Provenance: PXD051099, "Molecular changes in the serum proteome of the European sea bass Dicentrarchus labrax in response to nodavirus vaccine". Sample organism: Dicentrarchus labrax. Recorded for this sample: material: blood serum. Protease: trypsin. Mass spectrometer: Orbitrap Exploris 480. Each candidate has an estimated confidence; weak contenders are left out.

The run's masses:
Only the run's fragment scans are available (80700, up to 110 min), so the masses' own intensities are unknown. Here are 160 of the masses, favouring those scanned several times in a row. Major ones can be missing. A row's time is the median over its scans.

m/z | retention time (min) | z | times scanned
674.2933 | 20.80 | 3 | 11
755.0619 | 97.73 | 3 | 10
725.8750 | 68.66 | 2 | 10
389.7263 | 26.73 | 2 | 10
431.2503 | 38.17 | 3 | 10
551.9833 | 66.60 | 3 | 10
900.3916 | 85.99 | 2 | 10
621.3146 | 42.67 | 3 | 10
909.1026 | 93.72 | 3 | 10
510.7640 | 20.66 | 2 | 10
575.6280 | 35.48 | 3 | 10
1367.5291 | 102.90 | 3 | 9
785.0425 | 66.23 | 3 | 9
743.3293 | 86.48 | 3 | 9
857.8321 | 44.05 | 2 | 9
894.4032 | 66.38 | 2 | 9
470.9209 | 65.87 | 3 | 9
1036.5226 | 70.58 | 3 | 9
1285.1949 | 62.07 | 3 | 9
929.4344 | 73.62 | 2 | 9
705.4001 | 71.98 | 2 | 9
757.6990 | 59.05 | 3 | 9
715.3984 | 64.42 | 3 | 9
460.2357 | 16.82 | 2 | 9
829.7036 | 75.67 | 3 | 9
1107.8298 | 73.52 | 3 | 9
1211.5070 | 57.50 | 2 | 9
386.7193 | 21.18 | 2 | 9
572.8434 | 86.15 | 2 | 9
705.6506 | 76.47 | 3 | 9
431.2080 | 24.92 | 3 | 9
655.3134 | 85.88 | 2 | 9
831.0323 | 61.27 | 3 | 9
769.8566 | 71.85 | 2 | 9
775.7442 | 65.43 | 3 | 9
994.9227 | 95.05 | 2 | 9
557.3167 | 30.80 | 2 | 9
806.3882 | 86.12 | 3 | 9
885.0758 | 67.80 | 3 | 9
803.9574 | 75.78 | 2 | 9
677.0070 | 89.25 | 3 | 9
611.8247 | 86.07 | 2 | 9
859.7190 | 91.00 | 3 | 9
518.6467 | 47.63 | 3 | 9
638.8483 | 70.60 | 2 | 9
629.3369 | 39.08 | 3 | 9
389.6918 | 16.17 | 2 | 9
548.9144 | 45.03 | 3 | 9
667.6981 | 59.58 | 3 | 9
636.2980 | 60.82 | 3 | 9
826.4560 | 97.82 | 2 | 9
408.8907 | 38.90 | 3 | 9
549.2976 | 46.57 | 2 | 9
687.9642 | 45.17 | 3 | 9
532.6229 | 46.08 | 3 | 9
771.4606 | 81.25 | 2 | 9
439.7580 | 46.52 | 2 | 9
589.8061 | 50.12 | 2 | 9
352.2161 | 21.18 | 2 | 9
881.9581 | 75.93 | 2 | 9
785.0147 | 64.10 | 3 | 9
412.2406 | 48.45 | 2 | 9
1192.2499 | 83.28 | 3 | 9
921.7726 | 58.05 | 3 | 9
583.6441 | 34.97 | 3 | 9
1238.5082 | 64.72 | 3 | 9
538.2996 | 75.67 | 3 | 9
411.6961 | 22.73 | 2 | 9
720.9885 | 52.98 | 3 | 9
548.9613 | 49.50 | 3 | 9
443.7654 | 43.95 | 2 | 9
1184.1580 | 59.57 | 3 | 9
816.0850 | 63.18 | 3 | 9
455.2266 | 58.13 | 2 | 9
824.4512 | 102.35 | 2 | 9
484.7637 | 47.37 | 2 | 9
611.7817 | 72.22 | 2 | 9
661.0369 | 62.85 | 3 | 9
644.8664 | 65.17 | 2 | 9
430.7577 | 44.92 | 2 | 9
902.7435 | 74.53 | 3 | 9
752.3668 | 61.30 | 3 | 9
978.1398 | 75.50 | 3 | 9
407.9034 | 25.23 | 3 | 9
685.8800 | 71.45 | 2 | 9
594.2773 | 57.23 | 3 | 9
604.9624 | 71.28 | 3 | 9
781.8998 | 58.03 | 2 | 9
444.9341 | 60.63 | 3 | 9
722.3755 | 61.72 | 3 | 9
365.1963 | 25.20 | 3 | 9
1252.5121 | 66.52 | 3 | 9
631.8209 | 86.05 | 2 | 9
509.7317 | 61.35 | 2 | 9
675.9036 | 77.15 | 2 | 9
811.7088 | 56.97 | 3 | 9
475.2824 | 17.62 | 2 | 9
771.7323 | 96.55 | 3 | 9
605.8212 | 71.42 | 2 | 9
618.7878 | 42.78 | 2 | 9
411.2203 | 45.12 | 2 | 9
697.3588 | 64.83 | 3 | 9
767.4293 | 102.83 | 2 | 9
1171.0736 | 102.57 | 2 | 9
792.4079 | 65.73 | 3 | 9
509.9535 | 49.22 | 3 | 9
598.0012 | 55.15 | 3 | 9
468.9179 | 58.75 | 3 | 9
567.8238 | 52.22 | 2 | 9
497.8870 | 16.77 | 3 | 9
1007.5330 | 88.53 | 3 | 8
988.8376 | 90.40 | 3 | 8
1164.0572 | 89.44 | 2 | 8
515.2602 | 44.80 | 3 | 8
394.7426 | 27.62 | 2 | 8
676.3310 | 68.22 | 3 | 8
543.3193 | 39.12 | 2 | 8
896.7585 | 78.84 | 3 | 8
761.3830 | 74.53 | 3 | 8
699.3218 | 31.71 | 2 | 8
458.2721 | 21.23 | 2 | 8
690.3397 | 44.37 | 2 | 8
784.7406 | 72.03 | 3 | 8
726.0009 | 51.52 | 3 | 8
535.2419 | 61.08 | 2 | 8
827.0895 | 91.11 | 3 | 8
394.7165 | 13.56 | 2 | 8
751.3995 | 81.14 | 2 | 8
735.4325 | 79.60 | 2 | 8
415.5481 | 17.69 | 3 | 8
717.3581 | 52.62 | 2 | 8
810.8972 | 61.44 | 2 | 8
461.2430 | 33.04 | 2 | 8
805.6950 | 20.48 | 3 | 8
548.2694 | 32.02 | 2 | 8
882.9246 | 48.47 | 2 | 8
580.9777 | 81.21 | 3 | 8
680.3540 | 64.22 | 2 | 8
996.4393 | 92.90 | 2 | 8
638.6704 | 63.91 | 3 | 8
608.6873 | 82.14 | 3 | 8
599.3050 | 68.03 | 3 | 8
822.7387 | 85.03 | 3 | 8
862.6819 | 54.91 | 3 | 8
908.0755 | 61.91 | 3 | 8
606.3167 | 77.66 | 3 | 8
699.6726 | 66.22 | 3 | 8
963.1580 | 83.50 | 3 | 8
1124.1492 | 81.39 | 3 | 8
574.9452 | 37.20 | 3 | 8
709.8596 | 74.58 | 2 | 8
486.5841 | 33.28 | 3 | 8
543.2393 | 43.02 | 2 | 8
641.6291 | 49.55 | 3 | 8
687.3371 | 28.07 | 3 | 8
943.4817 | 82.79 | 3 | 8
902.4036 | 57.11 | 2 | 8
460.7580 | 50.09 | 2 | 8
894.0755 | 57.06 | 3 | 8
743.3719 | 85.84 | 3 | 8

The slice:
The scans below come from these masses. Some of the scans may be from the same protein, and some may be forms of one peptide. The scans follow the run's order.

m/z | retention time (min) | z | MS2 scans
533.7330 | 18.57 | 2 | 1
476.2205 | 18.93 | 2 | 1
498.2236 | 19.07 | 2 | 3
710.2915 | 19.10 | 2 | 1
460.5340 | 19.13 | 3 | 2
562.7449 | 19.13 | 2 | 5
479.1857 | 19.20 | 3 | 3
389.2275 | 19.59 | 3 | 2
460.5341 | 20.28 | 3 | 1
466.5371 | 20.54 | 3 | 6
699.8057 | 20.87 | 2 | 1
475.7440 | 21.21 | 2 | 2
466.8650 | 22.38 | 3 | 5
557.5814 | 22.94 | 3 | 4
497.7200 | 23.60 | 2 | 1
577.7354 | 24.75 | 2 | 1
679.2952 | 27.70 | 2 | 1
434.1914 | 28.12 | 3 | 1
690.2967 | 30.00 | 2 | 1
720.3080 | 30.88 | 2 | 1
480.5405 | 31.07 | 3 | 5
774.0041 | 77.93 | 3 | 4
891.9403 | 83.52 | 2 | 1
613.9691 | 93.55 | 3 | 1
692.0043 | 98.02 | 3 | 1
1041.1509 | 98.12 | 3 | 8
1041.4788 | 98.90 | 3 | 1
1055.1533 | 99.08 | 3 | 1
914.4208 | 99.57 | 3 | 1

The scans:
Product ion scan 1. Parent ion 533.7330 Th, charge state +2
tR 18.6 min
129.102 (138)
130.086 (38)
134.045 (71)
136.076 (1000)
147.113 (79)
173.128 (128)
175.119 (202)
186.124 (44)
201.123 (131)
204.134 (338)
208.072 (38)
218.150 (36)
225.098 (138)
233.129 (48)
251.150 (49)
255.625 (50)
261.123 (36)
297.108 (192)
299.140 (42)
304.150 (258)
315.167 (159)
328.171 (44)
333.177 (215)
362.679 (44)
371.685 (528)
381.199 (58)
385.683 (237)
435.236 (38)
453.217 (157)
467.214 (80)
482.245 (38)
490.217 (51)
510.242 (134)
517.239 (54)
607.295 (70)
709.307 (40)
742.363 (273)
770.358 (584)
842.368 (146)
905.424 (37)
Assignments:
134.045  y1
297.108  y2
842.368  y6
490.217  y7^2
225.098  b2
381.199  b3
510.242  b4
255.625  b4^2
607.295  b5
304.150  b5^2
770.358  b6
385.683  b6^2
467.214  b7^2
482.245  a4
742.363  a6
233.129  internal PY-CO
261.123  internal PY
136.076  immonium Y
Suggested sequence: SHREPYYD (99%)
Source protein: Serotransferrin (A0A8C4EEN9)

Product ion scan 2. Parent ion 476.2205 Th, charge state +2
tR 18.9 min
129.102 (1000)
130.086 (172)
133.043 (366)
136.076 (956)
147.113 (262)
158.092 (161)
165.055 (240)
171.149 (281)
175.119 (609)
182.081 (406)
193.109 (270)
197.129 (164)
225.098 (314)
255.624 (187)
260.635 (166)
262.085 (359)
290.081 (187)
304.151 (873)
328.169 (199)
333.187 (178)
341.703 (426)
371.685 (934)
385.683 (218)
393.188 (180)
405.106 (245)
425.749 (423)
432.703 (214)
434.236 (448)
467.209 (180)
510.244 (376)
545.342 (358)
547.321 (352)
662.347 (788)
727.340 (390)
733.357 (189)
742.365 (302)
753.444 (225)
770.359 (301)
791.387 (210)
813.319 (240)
Against scan 1, the neutral mass is about 115.02 Da lighter. Recurring here: that scan's b2, b4, b4^2, b5^2, b6 and b6^2. Shifted by that mass, divided by the ion's charge: scan 1's y2 to 182.081 (y1 here), y6 to 727.340 (y5 here), y7^2 to 432.703 (y6^2 here).
Assignments:
182.081  y1
727.340  y5
432.703  y6^2
225.098  b2
510.244  b4
255.624  b4^2
304.151  b5^2
770.359  b6
385.683  b6^2
742.365  a6
136.076  immonium Y
Suggested sequence: SHREPYY (98%)
Source protein: Serotransferrin (A0A8C4EEN9)

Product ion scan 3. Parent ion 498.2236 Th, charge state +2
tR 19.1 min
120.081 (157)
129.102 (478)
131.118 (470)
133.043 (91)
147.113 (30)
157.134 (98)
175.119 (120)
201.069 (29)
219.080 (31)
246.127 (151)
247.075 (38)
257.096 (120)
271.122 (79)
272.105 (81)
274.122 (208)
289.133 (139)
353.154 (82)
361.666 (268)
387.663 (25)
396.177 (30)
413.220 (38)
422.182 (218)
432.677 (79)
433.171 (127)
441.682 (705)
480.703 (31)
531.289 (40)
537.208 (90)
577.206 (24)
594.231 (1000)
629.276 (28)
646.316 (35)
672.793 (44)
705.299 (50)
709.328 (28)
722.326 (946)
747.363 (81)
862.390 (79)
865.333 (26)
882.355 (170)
Assignments:
175.119  y1
422.182  y3
537.208  y4
594.231  y5
722.326  y6
361.666  y6^2
882.355  y7
441.682  y7^2
274.122  b2
577.206  y5-NH3
705.299  y6-NH3
353.154  y6-NH3^2
865.333  y7-NH3
432.677  y7-H2O^2
433.171  y7-NH3^2
246.127  a2
289.133  internal C[Carbamidomethyl]K
133.043  immonium C(cam)
Suggested sequence: LC[Carbamidomethyl]KGDC[Carbamidomethyl]SR (99%)
Source protein: Serotransferrin (A0A8C4EEN9)

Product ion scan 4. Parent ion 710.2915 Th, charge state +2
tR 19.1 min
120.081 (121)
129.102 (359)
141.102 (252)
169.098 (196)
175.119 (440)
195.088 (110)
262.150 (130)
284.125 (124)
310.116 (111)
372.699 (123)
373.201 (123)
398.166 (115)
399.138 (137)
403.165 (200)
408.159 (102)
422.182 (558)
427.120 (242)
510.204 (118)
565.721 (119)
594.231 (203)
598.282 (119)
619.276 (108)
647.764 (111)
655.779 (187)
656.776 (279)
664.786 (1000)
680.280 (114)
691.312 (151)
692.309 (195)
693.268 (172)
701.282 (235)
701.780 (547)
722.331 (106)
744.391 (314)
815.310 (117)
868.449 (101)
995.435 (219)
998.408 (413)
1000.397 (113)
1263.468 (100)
Compared with scan 3, the neutral mass is about 424.14 Da heavier. Shared peaks include scan 3's y1, y3, y5 and y6.
Assignments:
175.119  y1
262.150  y2
422.182  y3
594.231  y5
722.331  y6
995.435  y8
998.408  b8
701.282  precursor-H2O^2
701.780  precursor-NH3^2
Suggested sequence: LC[Carbamidomethyl]ELC[Carbamidomethyl]KGDC[Carbamidomethyl]SR, carrying a sodium ion in place of a proton (+21.982 Da) at an undetermined site (90%)
Source protein: Serotransferrin (A0A8C4EEN9)

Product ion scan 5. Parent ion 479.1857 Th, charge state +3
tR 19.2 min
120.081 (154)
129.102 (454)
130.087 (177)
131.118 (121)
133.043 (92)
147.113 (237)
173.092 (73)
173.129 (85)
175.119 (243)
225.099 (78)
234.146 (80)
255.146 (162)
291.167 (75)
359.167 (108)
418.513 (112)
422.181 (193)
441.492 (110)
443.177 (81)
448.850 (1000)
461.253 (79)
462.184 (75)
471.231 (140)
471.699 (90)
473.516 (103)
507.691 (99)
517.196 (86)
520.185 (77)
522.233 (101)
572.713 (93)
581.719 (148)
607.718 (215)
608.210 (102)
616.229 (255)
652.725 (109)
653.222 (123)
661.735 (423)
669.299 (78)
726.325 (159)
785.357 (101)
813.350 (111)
Assignments:
175.119  y1
422.181  y3
581.719  y9^2
661.735  y10^2
441.492  y10^3
507.691  b8^2
520.185  y4-NH3
572.713  y9-H2O^2
652.725  y10-H2O^2
653.222  y10-NH3^2
473.516  precursor-NH3^3
133.043  immonium C(cam)
Suggested sequence: LC[Carbamidomethyl]ELC[Carbamidomethyl]KGDC[Carbamidomethyl]SR with a calcium ion in place of two protons (+37.947 Da); the site is not settled (40%)
Source protein: Serotransferrin (A0A8C4EEN9), if the peptide is right

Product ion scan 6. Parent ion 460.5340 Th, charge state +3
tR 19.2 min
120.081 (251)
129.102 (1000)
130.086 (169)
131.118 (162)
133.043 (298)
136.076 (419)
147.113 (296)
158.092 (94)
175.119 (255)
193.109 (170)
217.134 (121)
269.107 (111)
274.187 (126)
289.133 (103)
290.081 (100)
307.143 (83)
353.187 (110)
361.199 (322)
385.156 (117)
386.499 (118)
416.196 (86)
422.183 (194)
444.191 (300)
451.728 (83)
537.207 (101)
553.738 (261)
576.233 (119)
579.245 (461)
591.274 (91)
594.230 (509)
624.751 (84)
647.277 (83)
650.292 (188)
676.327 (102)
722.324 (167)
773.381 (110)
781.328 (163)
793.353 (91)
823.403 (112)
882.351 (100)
Relative to scan 4, the neutral mass is about 39.99 Da lighter. The peaks in common include scan 4's y1, y3, y5 and y6.
Assignments:
175.119  y1
422.183  y3
537.207  y4
269.107  y4^2
594.230  y5
722.324  y6
882.351  y7
553.738  y9^2
385.156  b3
158.092  y1-NH3
624.751  y10-H2O^2
133.043  immonium C(cam)
Suggested sequence: LC[Carbamidomethyl]E[Dehydrated]LC[Carbamidomethyl]KGDC[Carbamidomethyl]SR (90%)
Source protein: Serotransferrin (A0A8C4EEN9)

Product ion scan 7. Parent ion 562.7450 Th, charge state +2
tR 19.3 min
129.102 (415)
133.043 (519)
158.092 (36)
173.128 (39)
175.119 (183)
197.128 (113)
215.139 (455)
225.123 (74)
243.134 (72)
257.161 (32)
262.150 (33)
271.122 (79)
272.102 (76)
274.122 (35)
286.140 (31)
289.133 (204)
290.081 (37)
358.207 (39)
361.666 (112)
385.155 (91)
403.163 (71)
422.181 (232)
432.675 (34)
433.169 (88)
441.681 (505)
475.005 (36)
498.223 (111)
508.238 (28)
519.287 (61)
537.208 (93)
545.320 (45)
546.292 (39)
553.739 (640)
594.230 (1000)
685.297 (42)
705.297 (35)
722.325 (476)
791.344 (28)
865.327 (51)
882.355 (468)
Relative to scan 3, this peptide measures about 129.04 Da heavier. Recurring here: that scan's y1, y3, y4, y5, y6, y6^2, y7 and y7^2. Moved by the same mass: that scan's b2 to 403.163 (b3 here).
Assignments:
175.119  y1
262.150  y2
422.181  y3
537.208  y4
594.230  y5
722.325  y6
361.666  y6^2
882.355  y7
441.681  y7^2
498.223  y8^2
243.134  b2
403.163  b3
158.092  y1-NH3
705.297  y6-NH3
865.327  y7-NH3
432.675  y7-H2O^2
433.169  y7-NH3^2
225.123  b2-H2O
385.155  b3-H2O
685.297  b6-H2O
215.139  a2
553.739  precursor-H2O^2
274.122  internal LC[Carbamidomethyl]
289.133  internal C[Carbamidomethyl]K
133.043  immonium C(cam)
Suggested sequence: ELC[Carbamidomethyl]KGDC[Carbamidomethyl]SR (99%)
Source protein: Serotransferrin (A0A8C4EEN9)

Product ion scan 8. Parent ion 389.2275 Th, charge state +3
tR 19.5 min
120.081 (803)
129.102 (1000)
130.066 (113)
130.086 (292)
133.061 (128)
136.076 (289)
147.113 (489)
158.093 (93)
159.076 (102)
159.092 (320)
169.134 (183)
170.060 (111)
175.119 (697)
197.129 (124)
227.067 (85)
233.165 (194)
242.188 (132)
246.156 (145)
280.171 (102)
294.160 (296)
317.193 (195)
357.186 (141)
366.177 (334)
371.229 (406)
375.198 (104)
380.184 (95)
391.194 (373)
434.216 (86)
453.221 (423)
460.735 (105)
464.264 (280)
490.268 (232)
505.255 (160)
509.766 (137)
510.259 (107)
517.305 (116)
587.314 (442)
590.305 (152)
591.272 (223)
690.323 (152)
Assignments:
175.119  y1
391.194  y3
490.268  y4
587.314  y5
294.160  y5^2
158.093  y1-NH3
Suggested sequence: KHLTVPVSER (90%)
Source protein: Serotransferrin (A0A8C4EEN9)

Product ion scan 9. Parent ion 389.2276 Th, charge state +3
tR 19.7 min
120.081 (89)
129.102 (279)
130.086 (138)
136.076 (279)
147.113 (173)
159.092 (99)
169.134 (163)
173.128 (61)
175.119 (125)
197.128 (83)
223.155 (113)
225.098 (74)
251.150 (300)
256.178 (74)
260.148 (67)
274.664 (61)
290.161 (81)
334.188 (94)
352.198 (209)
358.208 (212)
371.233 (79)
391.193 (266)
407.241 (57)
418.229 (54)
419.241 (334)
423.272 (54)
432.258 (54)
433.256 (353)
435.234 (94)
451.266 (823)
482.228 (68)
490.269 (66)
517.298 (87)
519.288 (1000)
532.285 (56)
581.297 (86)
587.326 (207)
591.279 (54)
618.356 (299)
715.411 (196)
Assignments: no assignments
Suggested sequence: no reliable match

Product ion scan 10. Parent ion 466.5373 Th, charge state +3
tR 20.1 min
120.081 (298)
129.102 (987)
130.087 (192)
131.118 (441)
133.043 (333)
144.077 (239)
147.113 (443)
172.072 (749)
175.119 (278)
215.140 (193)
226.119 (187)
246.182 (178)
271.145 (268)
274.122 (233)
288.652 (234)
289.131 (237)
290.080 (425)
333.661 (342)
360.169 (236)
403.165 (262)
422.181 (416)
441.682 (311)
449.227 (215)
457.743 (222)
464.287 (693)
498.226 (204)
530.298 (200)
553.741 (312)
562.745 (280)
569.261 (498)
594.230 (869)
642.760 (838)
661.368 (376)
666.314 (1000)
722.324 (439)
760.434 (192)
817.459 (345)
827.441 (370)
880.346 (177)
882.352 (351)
Compared with scan 6, the neutral mass is about 18.01 Da heavier. Shared peaks include that scan's y1, y3, y5, y6 and y7. Shifted by that mass, divided by the ion's charge: that scan's b3 to 403.165, y9^2 to 562.745.
Assignments:
175.119  y1
422.181  y3
594.230  y5
722.324  y6
882.352  y7
441.682  y7^2
498.226  y8^2
562.745  y9^2
642.760  y10^2
274.122  b2
403.165  b3
553.741  y9-H2O^2
133.043  immonium C(cam)
Suggested sequence: LC[Carbamidomethyl]ELC[Carbamidomethyl]KGDC[Carbamidomethyl]SR (99%)
Source protein: Serotransferrin (A0A8C4EEN9)

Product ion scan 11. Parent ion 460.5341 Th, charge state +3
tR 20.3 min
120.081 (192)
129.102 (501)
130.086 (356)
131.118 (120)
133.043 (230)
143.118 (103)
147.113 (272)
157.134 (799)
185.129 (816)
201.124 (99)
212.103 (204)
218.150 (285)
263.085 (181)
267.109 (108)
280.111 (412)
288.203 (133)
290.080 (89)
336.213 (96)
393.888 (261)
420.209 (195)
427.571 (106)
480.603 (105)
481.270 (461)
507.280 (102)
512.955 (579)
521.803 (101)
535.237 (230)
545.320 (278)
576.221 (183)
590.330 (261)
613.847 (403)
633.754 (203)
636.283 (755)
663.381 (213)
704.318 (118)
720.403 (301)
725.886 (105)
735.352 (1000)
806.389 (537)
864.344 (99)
Assignments:
576.221  y5
704.318  y6
864.344  y7
633.754  y10^2
133.043  immonium C(cam)
Suggested sequence: LC[Carbamidomethyl]ELC[Carbamidomethyl]KGDC[Carbamidomethyl]S[Dehydrated]R (20%) / LC[Carbamidomethyl]ELC[Carbamidomethyl]KGD[Dehydrated]C[Carbamidomethyl]SR (20%)
The fragments leave the site open.
Source protein: Serotransferrin (A0A8C4EEN9), if the peptide is right

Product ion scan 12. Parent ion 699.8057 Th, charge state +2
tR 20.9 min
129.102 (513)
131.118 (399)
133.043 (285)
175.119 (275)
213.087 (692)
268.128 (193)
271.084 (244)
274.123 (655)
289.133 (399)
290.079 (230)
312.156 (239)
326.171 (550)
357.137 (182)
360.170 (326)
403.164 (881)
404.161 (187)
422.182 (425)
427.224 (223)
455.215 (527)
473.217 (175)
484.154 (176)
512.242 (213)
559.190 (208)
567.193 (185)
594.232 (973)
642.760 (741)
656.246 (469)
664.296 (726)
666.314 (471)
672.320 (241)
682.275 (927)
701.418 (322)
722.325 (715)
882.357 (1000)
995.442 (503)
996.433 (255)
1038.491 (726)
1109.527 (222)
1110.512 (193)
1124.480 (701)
Assignments:
175.119  y1
422.182  y3
594.232  y5
722.325  y6
882.357  y7
995.442  y8
1124.480  y9
642.760  y10^2
274.123  b2
403.164  b3
133.043  immonium C(cam)
Suggested sequence: LC[Carbamidomethyl]ELC[Carbamidomethyl]KGDC[Carbamidomethyl]SR at M+1 (99%)
Source protein: Serotransferrin (A0A8C4EEN9)

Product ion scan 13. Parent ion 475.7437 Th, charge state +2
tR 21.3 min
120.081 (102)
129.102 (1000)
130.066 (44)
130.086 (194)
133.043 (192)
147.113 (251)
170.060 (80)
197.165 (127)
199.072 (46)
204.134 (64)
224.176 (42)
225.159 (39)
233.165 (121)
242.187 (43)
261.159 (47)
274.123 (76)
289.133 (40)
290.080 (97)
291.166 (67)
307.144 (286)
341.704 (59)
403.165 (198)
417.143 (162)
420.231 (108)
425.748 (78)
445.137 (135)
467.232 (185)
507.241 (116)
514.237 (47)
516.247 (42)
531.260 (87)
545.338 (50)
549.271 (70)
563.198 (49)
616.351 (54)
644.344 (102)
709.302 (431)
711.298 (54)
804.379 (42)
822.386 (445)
Assignments:
147.113  y1
307.144  y2
420.231  y3
549.271  y4
709.302  y5
822.386  y6
242.187  b2
531.260  b4
644.344  b5
804.379  b6
129.102  y1-H2O
130.086  y1-NH3
289.133  y2-H2O
224.176  b2-H2O
225.159  b2-NH3
514.237  b4-NH3
616.351  a5
467.232  precursor-NH3^2
274.123  internal LC[Carbamidomethyl]
290.080  internal C[Carbamidomethyl]E
403.165  internal LC[Carbamidomethyl]E
516.247  internal LC[Carbamidomethyl]EL
563.198  internal C[Carbamidomethyl]ELC[Carbamidomethyl]
133.043  immonium C(cam)
Suggested sequence: KLC[Carbamidomethyl]ELC[Carbamidomethyl]K (99%)
Source protein: Serotransferrin (A0A8C4EEN9)

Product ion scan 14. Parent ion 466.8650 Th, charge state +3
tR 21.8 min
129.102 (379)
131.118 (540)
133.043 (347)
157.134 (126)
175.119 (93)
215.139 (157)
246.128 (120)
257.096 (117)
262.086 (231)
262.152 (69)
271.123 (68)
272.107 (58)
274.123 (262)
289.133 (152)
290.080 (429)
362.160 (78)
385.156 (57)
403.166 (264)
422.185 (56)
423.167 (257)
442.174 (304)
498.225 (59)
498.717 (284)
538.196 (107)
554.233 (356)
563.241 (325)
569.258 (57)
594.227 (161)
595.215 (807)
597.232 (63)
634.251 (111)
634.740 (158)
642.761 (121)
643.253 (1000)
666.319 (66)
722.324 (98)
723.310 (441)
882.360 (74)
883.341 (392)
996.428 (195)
Assignments: no assignments
Suggested sequence: no confident match

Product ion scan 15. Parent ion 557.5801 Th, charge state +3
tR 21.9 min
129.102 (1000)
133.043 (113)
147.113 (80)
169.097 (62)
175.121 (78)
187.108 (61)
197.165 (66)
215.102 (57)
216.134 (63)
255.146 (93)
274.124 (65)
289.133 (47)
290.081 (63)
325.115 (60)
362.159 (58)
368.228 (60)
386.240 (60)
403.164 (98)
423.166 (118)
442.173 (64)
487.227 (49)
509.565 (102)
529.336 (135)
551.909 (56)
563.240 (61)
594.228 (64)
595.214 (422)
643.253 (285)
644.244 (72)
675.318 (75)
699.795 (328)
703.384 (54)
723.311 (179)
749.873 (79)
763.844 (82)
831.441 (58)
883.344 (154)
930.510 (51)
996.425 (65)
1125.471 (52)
Assignments: no assignments
Suggested sequence: not identified

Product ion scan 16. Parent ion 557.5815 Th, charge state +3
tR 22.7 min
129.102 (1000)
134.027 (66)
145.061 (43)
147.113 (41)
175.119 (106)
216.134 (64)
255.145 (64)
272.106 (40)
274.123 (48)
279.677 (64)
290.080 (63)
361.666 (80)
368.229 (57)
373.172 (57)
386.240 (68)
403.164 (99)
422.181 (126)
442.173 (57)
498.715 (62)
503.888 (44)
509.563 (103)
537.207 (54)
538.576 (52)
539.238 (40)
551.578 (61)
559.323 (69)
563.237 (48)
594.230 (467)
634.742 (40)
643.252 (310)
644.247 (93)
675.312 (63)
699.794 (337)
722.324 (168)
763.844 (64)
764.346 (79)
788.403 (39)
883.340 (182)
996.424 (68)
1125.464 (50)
Assignments: no assignments
Suggested sequence: unknown

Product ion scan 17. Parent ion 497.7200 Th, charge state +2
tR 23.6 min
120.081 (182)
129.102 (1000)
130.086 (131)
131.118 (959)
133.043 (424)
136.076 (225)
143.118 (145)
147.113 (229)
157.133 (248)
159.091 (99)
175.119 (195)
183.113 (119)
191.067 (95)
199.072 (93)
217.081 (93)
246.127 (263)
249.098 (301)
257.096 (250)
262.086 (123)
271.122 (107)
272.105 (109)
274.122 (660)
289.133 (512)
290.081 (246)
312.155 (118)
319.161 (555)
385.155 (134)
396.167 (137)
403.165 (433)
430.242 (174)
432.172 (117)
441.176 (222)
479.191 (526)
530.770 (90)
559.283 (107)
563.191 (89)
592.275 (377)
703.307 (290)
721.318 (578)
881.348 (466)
Relative to scan 10, this peptide measures about 403.16 Da lighter. Shared peaks include that scan's b2 and b3. Shifted by that mass, divided by the ion's charge: that scan's y5 to 191.067 (y2 here), y6 to 319.161 (y3 here), y7 to 479.191 (y4 here), y10^2 to 441.176 (y7^2 here).
Assignments:
191.067  y2
319.161  y3
479.191  y4
592.275  y5
721.318  y6
881.348  y7
441.176  y7^2
274.122  b2
403.165  b3
703.307  y6-H2O
432.172  y7-H2O^2
385.155  b3-H2O
246.127  a2
262.086  internal C[Carbamidomethyl]E-CO
289.133  internal C[Carbamidomethyl]K
290.081  internal C[Carbamidomethyl]E
563.191  internal C[Carbamidomethyl]ELC[Carbamidomethyl]
133.043  immonium C(cam)
Suggested sequence: LC[Carbamidomethyl]ELC[Carbamidomethyl]KGD (99%)
Source protein: Serotransferrin (A0A8C4EEN9)

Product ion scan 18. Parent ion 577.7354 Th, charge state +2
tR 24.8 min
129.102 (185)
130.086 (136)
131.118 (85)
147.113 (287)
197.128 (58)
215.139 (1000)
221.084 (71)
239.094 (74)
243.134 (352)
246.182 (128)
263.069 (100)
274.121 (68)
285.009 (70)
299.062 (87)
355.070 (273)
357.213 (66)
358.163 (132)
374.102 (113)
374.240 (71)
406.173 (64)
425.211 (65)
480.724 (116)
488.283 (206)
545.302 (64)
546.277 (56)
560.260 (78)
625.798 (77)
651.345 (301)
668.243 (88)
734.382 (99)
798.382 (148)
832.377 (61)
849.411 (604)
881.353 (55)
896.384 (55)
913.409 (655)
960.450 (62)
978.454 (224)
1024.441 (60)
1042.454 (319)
Assignments: no assignments
Suggested sequence: none found

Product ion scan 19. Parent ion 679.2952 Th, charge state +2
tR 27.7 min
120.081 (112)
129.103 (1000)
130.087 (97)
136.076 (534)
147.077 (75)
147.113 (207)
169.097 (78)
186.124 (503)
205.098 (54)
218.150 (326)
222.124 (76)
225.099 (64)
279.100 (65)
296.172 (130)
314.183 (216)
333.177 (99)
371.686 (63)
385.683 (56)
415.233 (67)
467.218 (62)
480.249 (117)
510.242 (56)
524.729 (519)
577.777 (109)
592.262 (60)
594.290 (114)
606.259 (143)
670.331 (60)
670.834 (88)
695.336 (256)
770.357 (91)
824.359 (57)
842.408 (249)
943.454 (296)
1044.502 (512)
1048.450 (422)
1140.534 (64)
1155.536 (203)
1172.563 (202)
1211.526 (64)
Against scan 1, the neutral mass is about 291.12 Da heavier. Recurring here: scan 1's b2, b4, b6, b6^2 and b7^2.
Assignments:
147.077  y2
225.099  b2
510.242  b4
770.357  b6
385.683  b6^2
467.218  b7^2
1048.450  b8
524.729  b8^2
1211.526  b9
606.259  b9^2
136.076  immonium Y
Suggested sequence: SHREPYYDYAG (99%)
Source protein: Serotransferrin (A0A8C4EEN9)

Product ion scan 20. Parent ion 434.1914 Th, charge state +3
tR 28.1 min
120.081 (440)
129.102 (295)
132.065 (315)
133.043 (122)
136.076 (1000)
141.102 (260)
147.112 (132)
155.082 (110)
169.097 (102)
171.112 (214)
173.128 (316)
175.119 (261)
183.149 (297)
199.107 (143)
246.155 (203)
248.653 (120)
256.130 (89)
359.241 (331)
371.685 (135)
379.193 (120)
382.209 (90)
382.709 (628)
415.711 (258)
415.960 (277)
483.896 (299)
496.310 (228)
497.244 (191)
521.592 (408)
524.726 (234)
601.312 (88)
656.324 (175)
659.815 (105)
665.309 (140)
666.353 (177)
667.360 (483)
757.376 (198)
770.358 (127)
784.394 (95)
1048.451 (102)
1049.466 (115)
Assignments:
770.358  b6
1048.451  b8
524.726  b8^2
136.076  immonium Y
Suggested sequence: SHREPYYDYA (30%)
Source protein: Serotransferrin (A0A8C4EEN9), if the peptide is right

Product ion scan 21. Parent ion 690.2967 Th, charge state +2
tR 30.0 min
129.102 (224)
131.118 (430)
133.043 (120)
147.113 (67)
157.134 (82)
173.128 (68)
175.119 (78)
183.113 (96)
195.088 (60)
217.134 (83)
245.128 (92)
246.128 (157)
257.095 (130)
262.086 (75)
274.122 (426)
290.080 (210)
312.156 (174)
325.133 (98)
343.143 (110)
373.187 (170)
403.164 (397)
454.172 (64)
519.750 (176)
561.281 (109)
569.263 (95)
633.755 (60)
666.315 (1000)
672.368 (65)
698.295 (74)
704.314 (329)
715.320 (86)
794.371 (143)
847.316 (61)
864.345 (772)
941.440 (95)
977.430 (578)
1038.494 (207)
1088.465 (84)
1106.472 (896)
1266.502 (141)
Assignments:
175.119  y1
704.314  y6
864.345  y7
977.430  y8
1106.472  y9
1266.502  y10
633.755  y10^2
274.122  b2
403.164  b3
847.316  y7-NH3
1088.465  y9-H2O
246.128  a2
262.086  internal C[Carbamidomethyl]E-CO
290.080  internal C[Carbamidomethyl]E
133.043  immonium C(cam)
Suggested sequence: LC[Carbamidomethyl]ELC[Carbamidomethyl]KGD[Dehydrated]C[Carbamidomethyl]SR (45%) / LC[Carbamidomethyl]ELC[Carbamidomethyl]KGDC[Carbamidomethyl]S[Dehydrated]R (40%)
The fragments leave the site open.
Source protein: Serotransferrin (A0A8C4EEN9)

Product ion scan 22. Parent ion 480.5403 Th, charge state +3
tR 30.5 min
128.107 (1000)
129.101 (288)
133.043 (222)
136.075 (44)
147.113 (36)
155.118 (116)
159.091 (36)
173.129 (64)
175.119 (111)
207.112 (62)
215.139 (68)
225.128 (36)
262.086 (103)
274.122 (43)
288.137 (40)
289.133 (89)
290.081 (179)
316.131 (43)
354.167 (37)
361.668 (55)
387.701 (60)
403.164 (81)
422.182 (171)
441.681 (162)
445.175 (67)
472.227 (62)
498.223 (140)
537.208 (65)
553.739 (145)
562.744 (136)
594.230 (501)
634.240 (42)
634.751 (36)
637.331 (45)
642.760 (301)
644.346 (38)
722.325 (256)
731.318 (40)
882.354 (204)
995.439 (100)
Compared with scan 10, this peptide measures about 42.01 Da heavier. Shared peaks include scan 10's y3, y5, y6, y7, y7^2, y8^2, y9^2 and y10^2. Moved by the same mass: that scan's b2 to 316.131, b3 to 445.175.
Assignments:
175.119  y1
422.182  y3
537.208  y4
594.230  y5
722.325  y6
361.668  y6^2
882.354  y7
441.681  y7^2
995.439  y8
498.223  y8^2
562.744  y9^2
642.760  y10^2
316.131  b2
445.175  b3
553.739  y9-H2O^2
634.240  y10-NH3^2
128.107  a1
288.137  a2
262.086  internal C[Carbamidomethyl]E-CO
274.122  internal LC[Carbamidomethyl]
289.133  internal C[Carbamidomethyl]K
290.081  internal C[Carbamidomethyl]E
403.164  internal C[Carbamidomethyl]EL
133.043  immonium C(cam)
Suggested sequence: [Acetyl]-LC[Carbamidomethyl]ELC[Carbamidomethyl]KGDC[Carbamidomethyl]SR (85%)
Source protein: Serotransferrin (A0A8C4EEN9)

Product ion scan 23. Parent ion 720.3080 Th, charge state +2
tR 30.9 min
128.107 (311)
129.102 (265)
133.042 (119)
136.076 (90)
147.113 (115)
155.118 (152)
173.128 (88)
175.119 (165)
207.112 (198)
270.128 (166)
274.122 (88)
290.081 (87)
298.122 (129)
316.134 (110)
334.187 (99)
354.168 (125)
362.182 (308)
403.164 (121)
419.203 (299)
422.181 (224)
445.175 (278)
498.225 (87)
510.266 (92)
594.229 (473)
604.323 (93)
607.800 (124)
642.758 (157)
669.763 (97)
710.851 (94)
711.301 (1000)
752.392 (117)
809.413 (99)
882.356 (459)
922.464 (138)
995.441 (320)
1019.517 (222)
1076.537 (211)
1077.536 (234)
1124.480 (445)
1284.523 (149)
The same neutral mass as scan 22, at another charge and at about the same time. Recurring here: that scan's b3, y1, y3, y5, y7, y8, y8^2 and y10^2.
Assignments:
175.119  y1
422.181  y3
594.229  y5
882.356  y7
995.441  y8
498.225  y8^2
1124.480  y9
1284.523  y10
642.758  y10^2
316.134  b2
445.175  b3
298.122  b2-H2O
128.107  a1
711.301  precursor-H2O^2
274.122  internal LC[Carbamidomethyl]
290.081  internal C[Carbamidomethyl]E
403.164  internal C[Carbamidomethyl]EL
133.042  immonium C(cam)
Suggested sequence: [Acetyl]-LC[Carbamidomethyl]ELC[Carbamidomethyl]KGDC[Carbamidomethyl]SR (85%)
Source protein: Serotransferrin (A0A8C4EEN9)

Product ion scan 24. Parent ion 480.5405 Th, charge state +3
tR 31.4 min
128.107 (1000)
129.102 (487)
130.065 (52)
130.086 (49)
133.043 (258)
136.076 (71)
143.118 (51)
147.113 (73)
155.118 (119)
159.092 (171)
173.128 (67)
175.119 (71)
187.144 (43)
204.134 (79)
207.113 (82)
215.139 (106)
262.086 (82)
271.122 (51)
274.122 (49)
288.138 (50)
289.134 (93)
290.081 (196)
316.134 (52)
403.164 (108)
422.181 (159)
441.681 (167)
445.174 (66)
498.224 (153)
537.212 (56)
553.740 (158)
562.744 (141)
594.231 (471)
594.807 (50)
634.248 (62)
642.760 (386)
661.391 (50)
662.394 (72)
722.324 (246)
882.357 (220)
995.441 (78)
Same precursor as scan 22. Shared peaks include scan 22's y5, y6, y7, y7^2, y8, y8^2, y9^2 and y10^2.
Assignments:
175.119  y1
422.181  y3
537.212  y4
594.231  y5
722.324  y6
882.357  y7
441.681  y7^2
995.441  y8
498.224  y8^2
562.744  y9^2
642.760  y10^2
316.134  b2
445.174  b3
553.740  y9-H2O^2
634.248  y10-NH3^2
128.107  a1
288.138  a2
262.086  internal C[Carbamidomethyl]E-CO
274.122  internal LC[Carbamidomethyl]
289.134  internal C[Carbamidomethyl]K
290.081  internal C[Carbamidomethyl]E
403.164  internal C[Carbamidomethyl]EL
133.043  immonium C(cam)
Suggested sequence: [Acetyl]-LC[Carbamidomethyl]ELC[Carbamidomethyl]KGDC[Carbamidomethyl]SR (85%)
Source protein: Serotransferrin (A0A8C4EEN9)

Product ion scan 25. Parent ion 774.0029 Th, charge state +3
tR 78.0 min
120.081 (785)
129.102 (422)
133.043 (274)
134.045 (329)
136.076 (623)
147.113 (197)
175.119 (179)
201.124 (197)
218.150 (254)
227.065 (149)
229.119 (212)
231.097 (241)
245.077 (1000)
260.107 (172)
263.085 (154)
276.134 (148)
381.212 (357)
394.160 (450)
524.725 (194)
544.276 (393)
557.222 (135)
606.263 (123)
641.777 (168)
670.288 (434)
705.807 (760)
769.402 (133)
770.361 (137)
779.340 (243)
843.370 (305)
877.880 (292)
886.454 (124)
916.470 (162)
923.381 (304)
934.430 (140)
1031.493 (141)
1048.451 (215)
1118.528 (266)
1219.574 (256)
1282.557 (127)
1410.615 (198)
Compared with scan 19, this peptide measures about 962.41 Da heavier. Shared peaks include that scan's b6, b8, b8^2 and b9^2.
Assignments:
134.045  y1
263.085  y2
770.361  b6
1048.451  b8
524.725  b8^2
606.263  b9^2
1282.557  b10
641.777  b10^2
670.288  b11^2
1410.615  b12
705.807  b12^2
779.340  b13^2
843.370  b14^2
923.381  b15^2
245.077  y2-H2O
201.124  internal VE-CO
229.119  internal VE
276.134  internal FQ
120.081  immonium F
133.043  immonium C(cam)
136.076  immonium Y
Suggested sequence: SHREPYYDYAGAFQC[Carbamidomethyl]LVED (99%)
Source protein: Serotransferrin (A0A8C4EEN9)

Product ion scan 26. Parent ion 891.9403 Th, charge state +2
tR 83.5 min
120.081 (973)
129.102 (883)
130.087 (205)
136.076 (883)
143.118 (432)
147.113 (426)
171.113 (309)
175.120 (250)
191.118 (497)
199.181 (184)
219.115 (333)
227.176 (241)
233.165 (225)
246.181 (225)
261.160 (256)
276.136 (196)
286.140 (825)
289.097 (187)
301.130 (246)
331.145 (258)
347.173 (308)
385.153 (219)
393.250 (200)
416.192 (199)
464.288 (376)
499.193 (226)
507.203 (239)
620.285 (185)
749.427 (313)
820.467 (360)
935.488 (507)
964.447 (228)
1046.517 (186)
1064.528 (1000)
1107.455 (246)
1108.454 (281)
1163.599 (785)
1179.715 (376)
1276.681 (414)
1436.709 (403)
Assignments:
147.113  y1
246.181  y2
393.250  y3
464.288  y4
749.427  y7
820.467  y8
935.488  y9
1064.528  y10
1163.599  y11
1276.681  y12
1436.709  y13
219.115  b2
347.173  b3
507.203  b4
620.285  b5
129.102  y1-H2O
130.087  y1-NH3
1046.517  y10-H2O
191.118  a2
143.118  internal VA-CO
171.113  internal VA
276.136  internal FQ
286.140  internal GEV
289.097  internal QC[Carbamidomethyl]
120.081  immonium F
Suggested sequence: AFQC[Carbamidomethyl]LVEDAGEVAFVK (99%)
Source protein: Serotransferrin (A0A8C4EEN9)

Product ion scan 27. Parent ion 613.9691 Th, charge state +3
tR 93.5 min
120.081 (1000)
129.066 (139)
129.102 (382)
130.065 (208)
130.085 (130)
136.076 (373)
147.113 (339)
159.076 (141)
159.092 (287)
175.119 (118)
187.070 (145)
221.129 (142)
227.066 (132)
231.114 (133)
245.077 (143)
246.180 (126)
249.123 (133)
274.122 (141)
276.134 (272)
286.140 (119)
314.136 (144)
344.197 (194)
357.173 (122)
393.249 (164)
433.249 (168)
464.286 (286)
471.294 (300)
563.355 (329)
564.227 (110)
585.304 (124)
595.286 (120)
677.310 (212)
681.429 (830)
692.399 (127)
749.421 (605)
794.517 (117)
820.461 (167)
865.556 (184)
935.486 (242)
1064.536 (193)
Relative to scan 26, the neutral mass is about 57.02 Da heavier. Shared peaks include that scan's y1, y2, y3, y4, y7, y8, y9 and y10. Moved by the same mass: scan 26's b2 to 276.134 (b3 here), b4 to 564.227 (b5 here), b5 to 677.310 (b6 here).
Assignments:
147.113  y1
246.180  y2
393.249  y3
464.286  y4
563.355  y5
692.399  y6
749.421  y7
820.461  y8
935.486  y9
1064.536  y10
129.066  b2
276.134  b3
564.227  b5
677.310  b6
129.102  y1-H2O
130.085  y1-NH3
159.076  internal DA-CO
187.070  internal DA
227.066  internal ED-H2O
245.077  internal ED
274.122  internal C[Carbamidomethyl]L
286.140  internal GEV
120.081  immonium F
Suggested sequence: GAFQC[Carbamidomethyl]LVEDAGEVAFVK (99%)
Source protein: Serotransferrin (A0A8C4EEN9)

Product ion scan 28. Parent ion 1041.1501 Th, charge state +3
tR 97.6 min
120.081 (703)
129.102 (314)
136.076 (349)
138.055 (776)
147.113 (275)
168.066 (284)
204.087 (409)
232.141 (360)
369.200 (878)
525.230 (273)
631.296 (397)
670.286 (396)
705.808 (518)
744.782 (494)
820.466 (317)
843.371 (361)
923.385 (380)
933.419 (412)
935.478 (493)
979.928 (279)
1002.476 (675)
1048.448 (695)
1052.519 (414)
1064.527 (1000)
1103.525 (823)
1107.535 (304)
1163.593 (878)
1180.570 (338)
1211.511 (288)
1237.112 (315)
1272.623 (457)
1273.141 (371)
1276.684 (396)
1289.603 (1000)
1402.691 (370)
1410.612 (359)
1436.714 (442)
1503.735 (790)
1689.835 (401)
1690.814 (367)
Against scan 25, the neutral mass is about 801.44 Da heavier. Shared peaks include scan 25's b8, b11^2, b12, b12^2, b14^2 and b15^2. Moved by the same mass: scan 25's y1 to 935.478 (y9 here), y2 to 1064.527 (y10 here).
Assignments:
147.113  y1
935.478  y9
1064.527  y10
1163.593  y11
1276.684  y12
1436.714  y13
933.419  b7
1048.448  b8
1211.511  b9
670.286  b11^2
1410.612  b12
705.808  b12^2
843.371  b14^2
923.385  b15^2
979.928  b16^2
129.102  y1-H2O
120.081  immonium F
136.076  immonium Y
Suggested sequence: SHREPYYDYAGAFQC[Carbamidomethyl]LVEDAGEVAFVK (90%)
Source protein: Serotransferrin (A0A8C4EEN9)

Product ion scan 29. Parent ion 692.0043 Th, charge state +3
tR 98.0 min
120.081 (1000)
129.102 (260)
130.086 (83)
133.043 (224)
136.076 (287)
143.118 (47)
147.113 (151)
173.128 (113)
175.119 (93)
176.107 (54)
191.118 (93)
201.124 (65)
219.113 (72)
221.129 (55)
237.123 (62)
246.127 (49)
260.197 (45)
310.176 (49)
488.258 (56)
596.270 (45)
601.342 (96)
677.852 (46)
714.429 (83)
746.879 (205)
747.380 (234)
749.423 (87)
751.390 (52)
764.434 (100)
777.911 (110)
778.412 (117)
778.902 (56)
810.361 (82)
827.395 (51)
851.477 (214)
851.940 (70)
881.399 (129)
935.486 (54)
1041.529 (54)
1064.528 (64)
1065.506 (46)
Relative to scan 27, the neutral mass is about 234.11 Da heavier. The peaks in common include scan 27's y1, y7, y9 and y10.
Assignments:
147.113  y1
749.423  y7
935.486  y9
1064.528  y10
129.102  y1-H2O
130.086  y1-NH3
120.081  immonium F
133.043  immonium C(cam)
136.076  immonium Y
Suggested sequence: YAGAFQC[Carbamidomethyl]LVEDAGEVAFVK (60%)
Source protein: Serotransferrin (A0A8C4EEN9), if the peptide is right

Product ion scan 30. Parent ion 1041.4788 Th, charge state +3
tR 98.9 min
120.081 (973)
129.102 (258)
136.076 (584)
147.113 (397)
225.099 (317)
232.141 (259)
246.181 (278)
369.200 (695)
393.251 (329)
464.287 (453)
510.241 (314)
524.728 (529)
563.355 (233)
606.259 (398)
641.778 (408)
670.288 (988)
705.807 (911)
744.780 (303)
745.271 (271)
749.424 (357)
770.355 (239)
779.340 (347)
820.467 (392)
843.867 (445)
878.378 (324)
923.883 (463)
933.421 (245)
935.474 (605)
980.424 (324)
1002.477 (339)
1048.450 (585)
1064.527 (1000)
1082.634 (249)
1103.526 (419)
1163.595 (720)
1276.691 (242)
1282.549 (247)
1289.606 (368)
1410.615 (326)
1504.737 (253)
Relative to scan 28, this peptide measures about 0.99 Da heavier. The peaks in common include that scan's b7, b8, b11^2, b12, b12^2, y1, y10 and y11. Shifted by that mass, divided by the ion's charge: that scan's b14^2 to 843.867, b15^2 to 923.883, b16^2 to 980.424.
Assignments:
147.113  y1
246.181  y2
393.251  y3
464.287  y4
563.355  y5
749.424  y7
1064.527  y10
1163.595  y11
225.099  b2
510.241  b4
770.355  b6
933.421  b7
1048.450  b8
524.728  b8^2
606.259  b9^2
1282.549  b10
641.778  b10^2
670.288  b11^2
1410.615  b12
705.807  b12^2
779.340  b13^2
843.867  b14^2
923.883  b15^2
980.424  b16^2
129.102  y1-H2O
120.081  immonium F
136.076  immonium Y
Suggested sequence: SHREPYYDYAGAFQ[Deamidated]C[Carbamidomethyl]LVEDAGEVAFVK (99%)
Source protein: Serotransferrin (A0A8C4EEN9)

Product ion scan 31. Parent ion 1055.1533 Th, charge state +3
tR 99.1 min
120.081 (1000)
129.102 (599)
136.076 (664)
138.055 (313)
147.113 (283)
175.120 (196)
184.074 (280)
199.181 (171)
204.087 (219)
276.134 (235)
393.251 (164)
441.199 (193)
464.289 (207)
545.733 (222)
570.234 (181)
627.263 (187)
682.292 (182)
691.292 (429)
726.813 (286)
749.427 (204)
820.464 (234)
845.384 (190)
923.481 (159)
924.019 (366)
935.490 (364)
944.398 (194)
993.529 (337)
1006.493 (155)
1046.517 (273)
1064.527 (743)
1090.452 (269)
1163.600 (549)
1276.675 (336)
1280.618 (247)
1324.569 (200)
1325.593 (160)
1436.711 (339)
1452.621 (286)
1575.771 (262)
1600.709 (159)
Assignments:
147.113  y1
393.251  y3
464.289  y4
749.427  y7
820.464  y8
935.490  y9
1064.527  y10
1163.600  y11
1276.675  y12
1436.711  y13
1090.452  b8
545.733  b8^2
627.263  b9^2
1324.569  b10
691.292  b11^2
1452.621  b12
726.813  b12^2
944.398  b15^2
129.102  y1-H2O
1046.517  y10-H2O
682.292  b11-H2O^2
276.134  internal FQ
120.081  immonium F
136.076  immonium Y
Suggested sequence: [Acetyl]-SHREPYYDYAGAFQC[Carbamidomethyl]LVEDAGEVAFVK (40%)
Source protein: Serotransferrin (A0A8C4EEN9), if the peptide is right

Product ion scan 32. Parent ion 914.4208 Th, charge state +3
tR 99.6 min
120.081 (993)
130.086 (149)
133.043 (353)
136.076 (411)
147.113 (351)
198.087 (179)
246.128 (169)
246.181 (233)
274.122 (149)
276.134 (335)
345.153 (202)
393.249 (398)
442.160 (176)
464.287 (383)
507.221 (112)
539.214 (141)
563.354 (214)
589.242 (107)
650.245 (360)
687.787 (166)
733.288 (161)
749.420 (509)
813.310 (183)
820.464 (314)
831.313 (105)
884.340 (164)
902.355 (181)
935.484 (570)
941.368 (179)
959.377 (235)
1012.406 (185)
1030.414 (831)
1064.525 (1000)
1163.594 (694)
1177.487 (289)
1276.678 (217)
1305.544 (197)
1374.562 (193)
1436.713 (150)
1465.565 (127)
Relative to scan 28, this peptide measures about 380.19 Da lighter. Shared peaks include that scan's y1, y9, y10, y11, y12 and y13. Moved by the same mass: that scan's b9 to 831.313 (b6 here), b12 to 1030.414 (b9 here).
Assignments:
147.113  y1
246.181  y2
393.249  y3
464.287  y4
563.354  y5
749.420  y7
820.464  y8
935.484  y9
1064.525  y10
1163.594  y11
1276.678  y12
1436.713  y13
831.313  b6
902.355  b7
959.377  b8
1030.414  b9
1177.487  b10
1305.544  b11
1465.565  b12
130.086  y1-NH3
650.245  b5-H2O
813.310  b6-H2O
884.340  b7-H2O
941.368  b8-H2O
1012.406  b9-H2O
246.128  internal C[Carbamidomethyl]L-CO
274.122  internal C[Carbamidomethyl]L
276.134  internal FQ
442.160  internal YYD
539.214  internal PYYD
120.081  immonium F
133.043  immonium C(cam)
136.076  immonium Y
Suggested sequence: EPYYDYAGAFQC[Carbamidomethyl]LVEDAGEVAFVK (99%)
Source protein: Serotransferrin (A0A8C4EEN9)

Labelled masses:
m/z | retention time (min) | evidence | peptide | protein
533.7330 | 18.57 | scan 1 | SHREPYYD | Serotransferrin (A0A8C4EEN9)
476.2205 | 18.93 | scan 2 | SHREPYY | Serotransferrin (A0A8C4EEN9)
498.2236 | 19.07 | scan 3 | LC[Carbamidomethyl]KGDC[Carbamidomethyl]SR | Serotransferrin (A0A8C4EEN9)
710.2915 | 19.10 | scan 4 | LC[Carbamidomethyl]ELC[Carbamidomethyl]KGDC[Carbamidomethyl]SR + a sodium ion in place of a proton (+21.982 Da) (site open) | Serotransferrin (A0A8C4EEN9)
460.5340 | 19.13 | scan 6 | LC[Carbamidomethyl]E[Dehydrated]LC[Carbamidomethyl]KGDC[Carbamidomethyl]SR | Serotransferrin (A0A8C4EEN9)
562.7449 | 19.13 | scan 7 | ELC[Carbamidomethyl]KGDC[Carbamidomethyl]SR | Serotransferrin (A0A8C4EEN9)
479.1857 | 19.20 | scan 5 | LC[Carbamidomethyl]ELC[Carbamidomethyl]KGDC[Carbamidomethyl]SR with a calcium ion in place of two protons (+37.947 Da) (unlocalised) (only a guess) | Serotransferrin (A0A8C4EEN9), if the peptide is right
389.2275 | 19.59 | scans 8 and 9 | KHLTVPVSER | Serotransferrin (A0A8C4EEN9)
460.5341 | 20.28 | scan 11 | LC[Carbamidomethyl]ELC[Carbamidomethyl]KGDC[Carbamidomethyl]S[Dehydrated]R (only a guess) | Serotransferrin (A0A8C4EEN9), if the peptide is right
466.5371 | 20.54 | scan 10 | LC[Carbamidomethyl]ELC[Carbamidomethyl]KGDC[Carbamidomethyl]SR | Serotransferrin (A0A8C4EEN9)
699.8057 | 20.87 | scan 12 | LC[Carbamidomethyl]ELC[Carbamidomethyl]KGDC[Carbamidomethyl]SR at M+1 | Serotransferrin (A0A8C4EEN9)
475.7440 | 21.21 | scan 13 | KLC[Carbamidomethyl]ELC[Carbamidomethyl]K | Serotransferrin (A0A8C4EEN9)
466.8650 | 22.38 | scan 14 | unlabelled | -
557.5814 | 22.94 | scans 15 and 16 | unlabelled | -
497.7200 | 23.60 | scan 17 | LC[Carbamidomethyl]ELC[Carbamidomethyl]KGD | Serotransferrin (A0A8C4EEN9)
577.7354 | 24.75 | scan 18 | unlabelled | -
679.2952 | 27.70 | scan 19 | SHREPYYDYAG | Serotransferrin (A0A8C4EEN9)
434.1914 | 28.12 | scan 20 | SHREPYYDYA (only a guess) | Serotransferrin (A0A8C4EEN9), if the peptide is right
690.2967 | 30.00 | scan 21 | LC[Carbamidomethyl]ELC[Carbamidomethyl]KGD[Dehydrated]C[Carbamidomethyl]SR (site uncertain) | Serotransferrin (A0A8C4EEN9)
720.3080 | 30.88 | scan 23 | [Acetyl]-LC[Carbamidomethyl]ELC[Carbamidomethyl]KGDC[Carbamidomethyl]SR | Serotransferrin (A0A8C4EEN9)
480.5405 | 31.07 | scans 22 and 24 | [Acetyl]-LC[Carbamidomethyl]ELC[Carbamidomethyl]KGDC[Carbamidomethyl]SR | Serotransferrin (A0A8C4EEN9)
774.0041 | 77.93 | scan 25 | SHREPYYDYAGAFQC[Carbamidomethyl]LVED | Serotransferrin (A0A8C4EEN9)
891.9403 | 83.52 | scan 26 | AFQC[Carbamidomethyl]LVEDAGEVAFVK | Serotransferrin (A0A8C4EEN9)
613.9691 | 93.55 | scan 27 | GAFQC[Carbamidomethyl]LVEDAGEVAFVK | Serotransferrin (A0A8C4EEN9)
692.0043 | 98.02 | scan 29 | YAGAFQC[Carbamidomethyl]LVEDAGEVAFVK (uncertain) | Serotransferrin (A0A8C4EEN9), if the peptide is right
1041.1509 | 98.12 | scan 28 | SHREPYYDYAGAFQC[Carbamidomethyl]LVEDAGEVAFVK | Serotransferrin (A0A8C4EEN9)
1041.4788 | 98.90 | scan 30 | SHREPYYDYAGAFQ[Deamidated]C[Carbamidomethyl]LVEDAGEVAFVK | Serotransferrin (A0A8C4EEN9)
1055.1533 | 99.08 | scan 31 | [Acetyl]-SHREPYYDYAGAFQC[Carbamidomethyl]LVEDAGEVAFVK (only a guess) | Serotransferrin (A0A8C4EEN9), if the peptide is right
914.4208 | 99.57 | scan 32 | EPYYDYAGAFQC[Carbamidomethyl]LVEDAGEVAFVK | Serotransferrin (A0A8C4EEN9)

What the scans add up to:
- Scans 1, 2, 3, 4, 6, 7, 8, 10, 12, 13, 17, 19, 21, 22, 23, 24, 25, 26, 27, 28, 30 and 32: 14 peptides of Serotransferrin (A0A8C4EEN9). These scans cover residues 181-228 of its 685 residues. Scans 5, 11, 20, 29 and 31 may belong here too.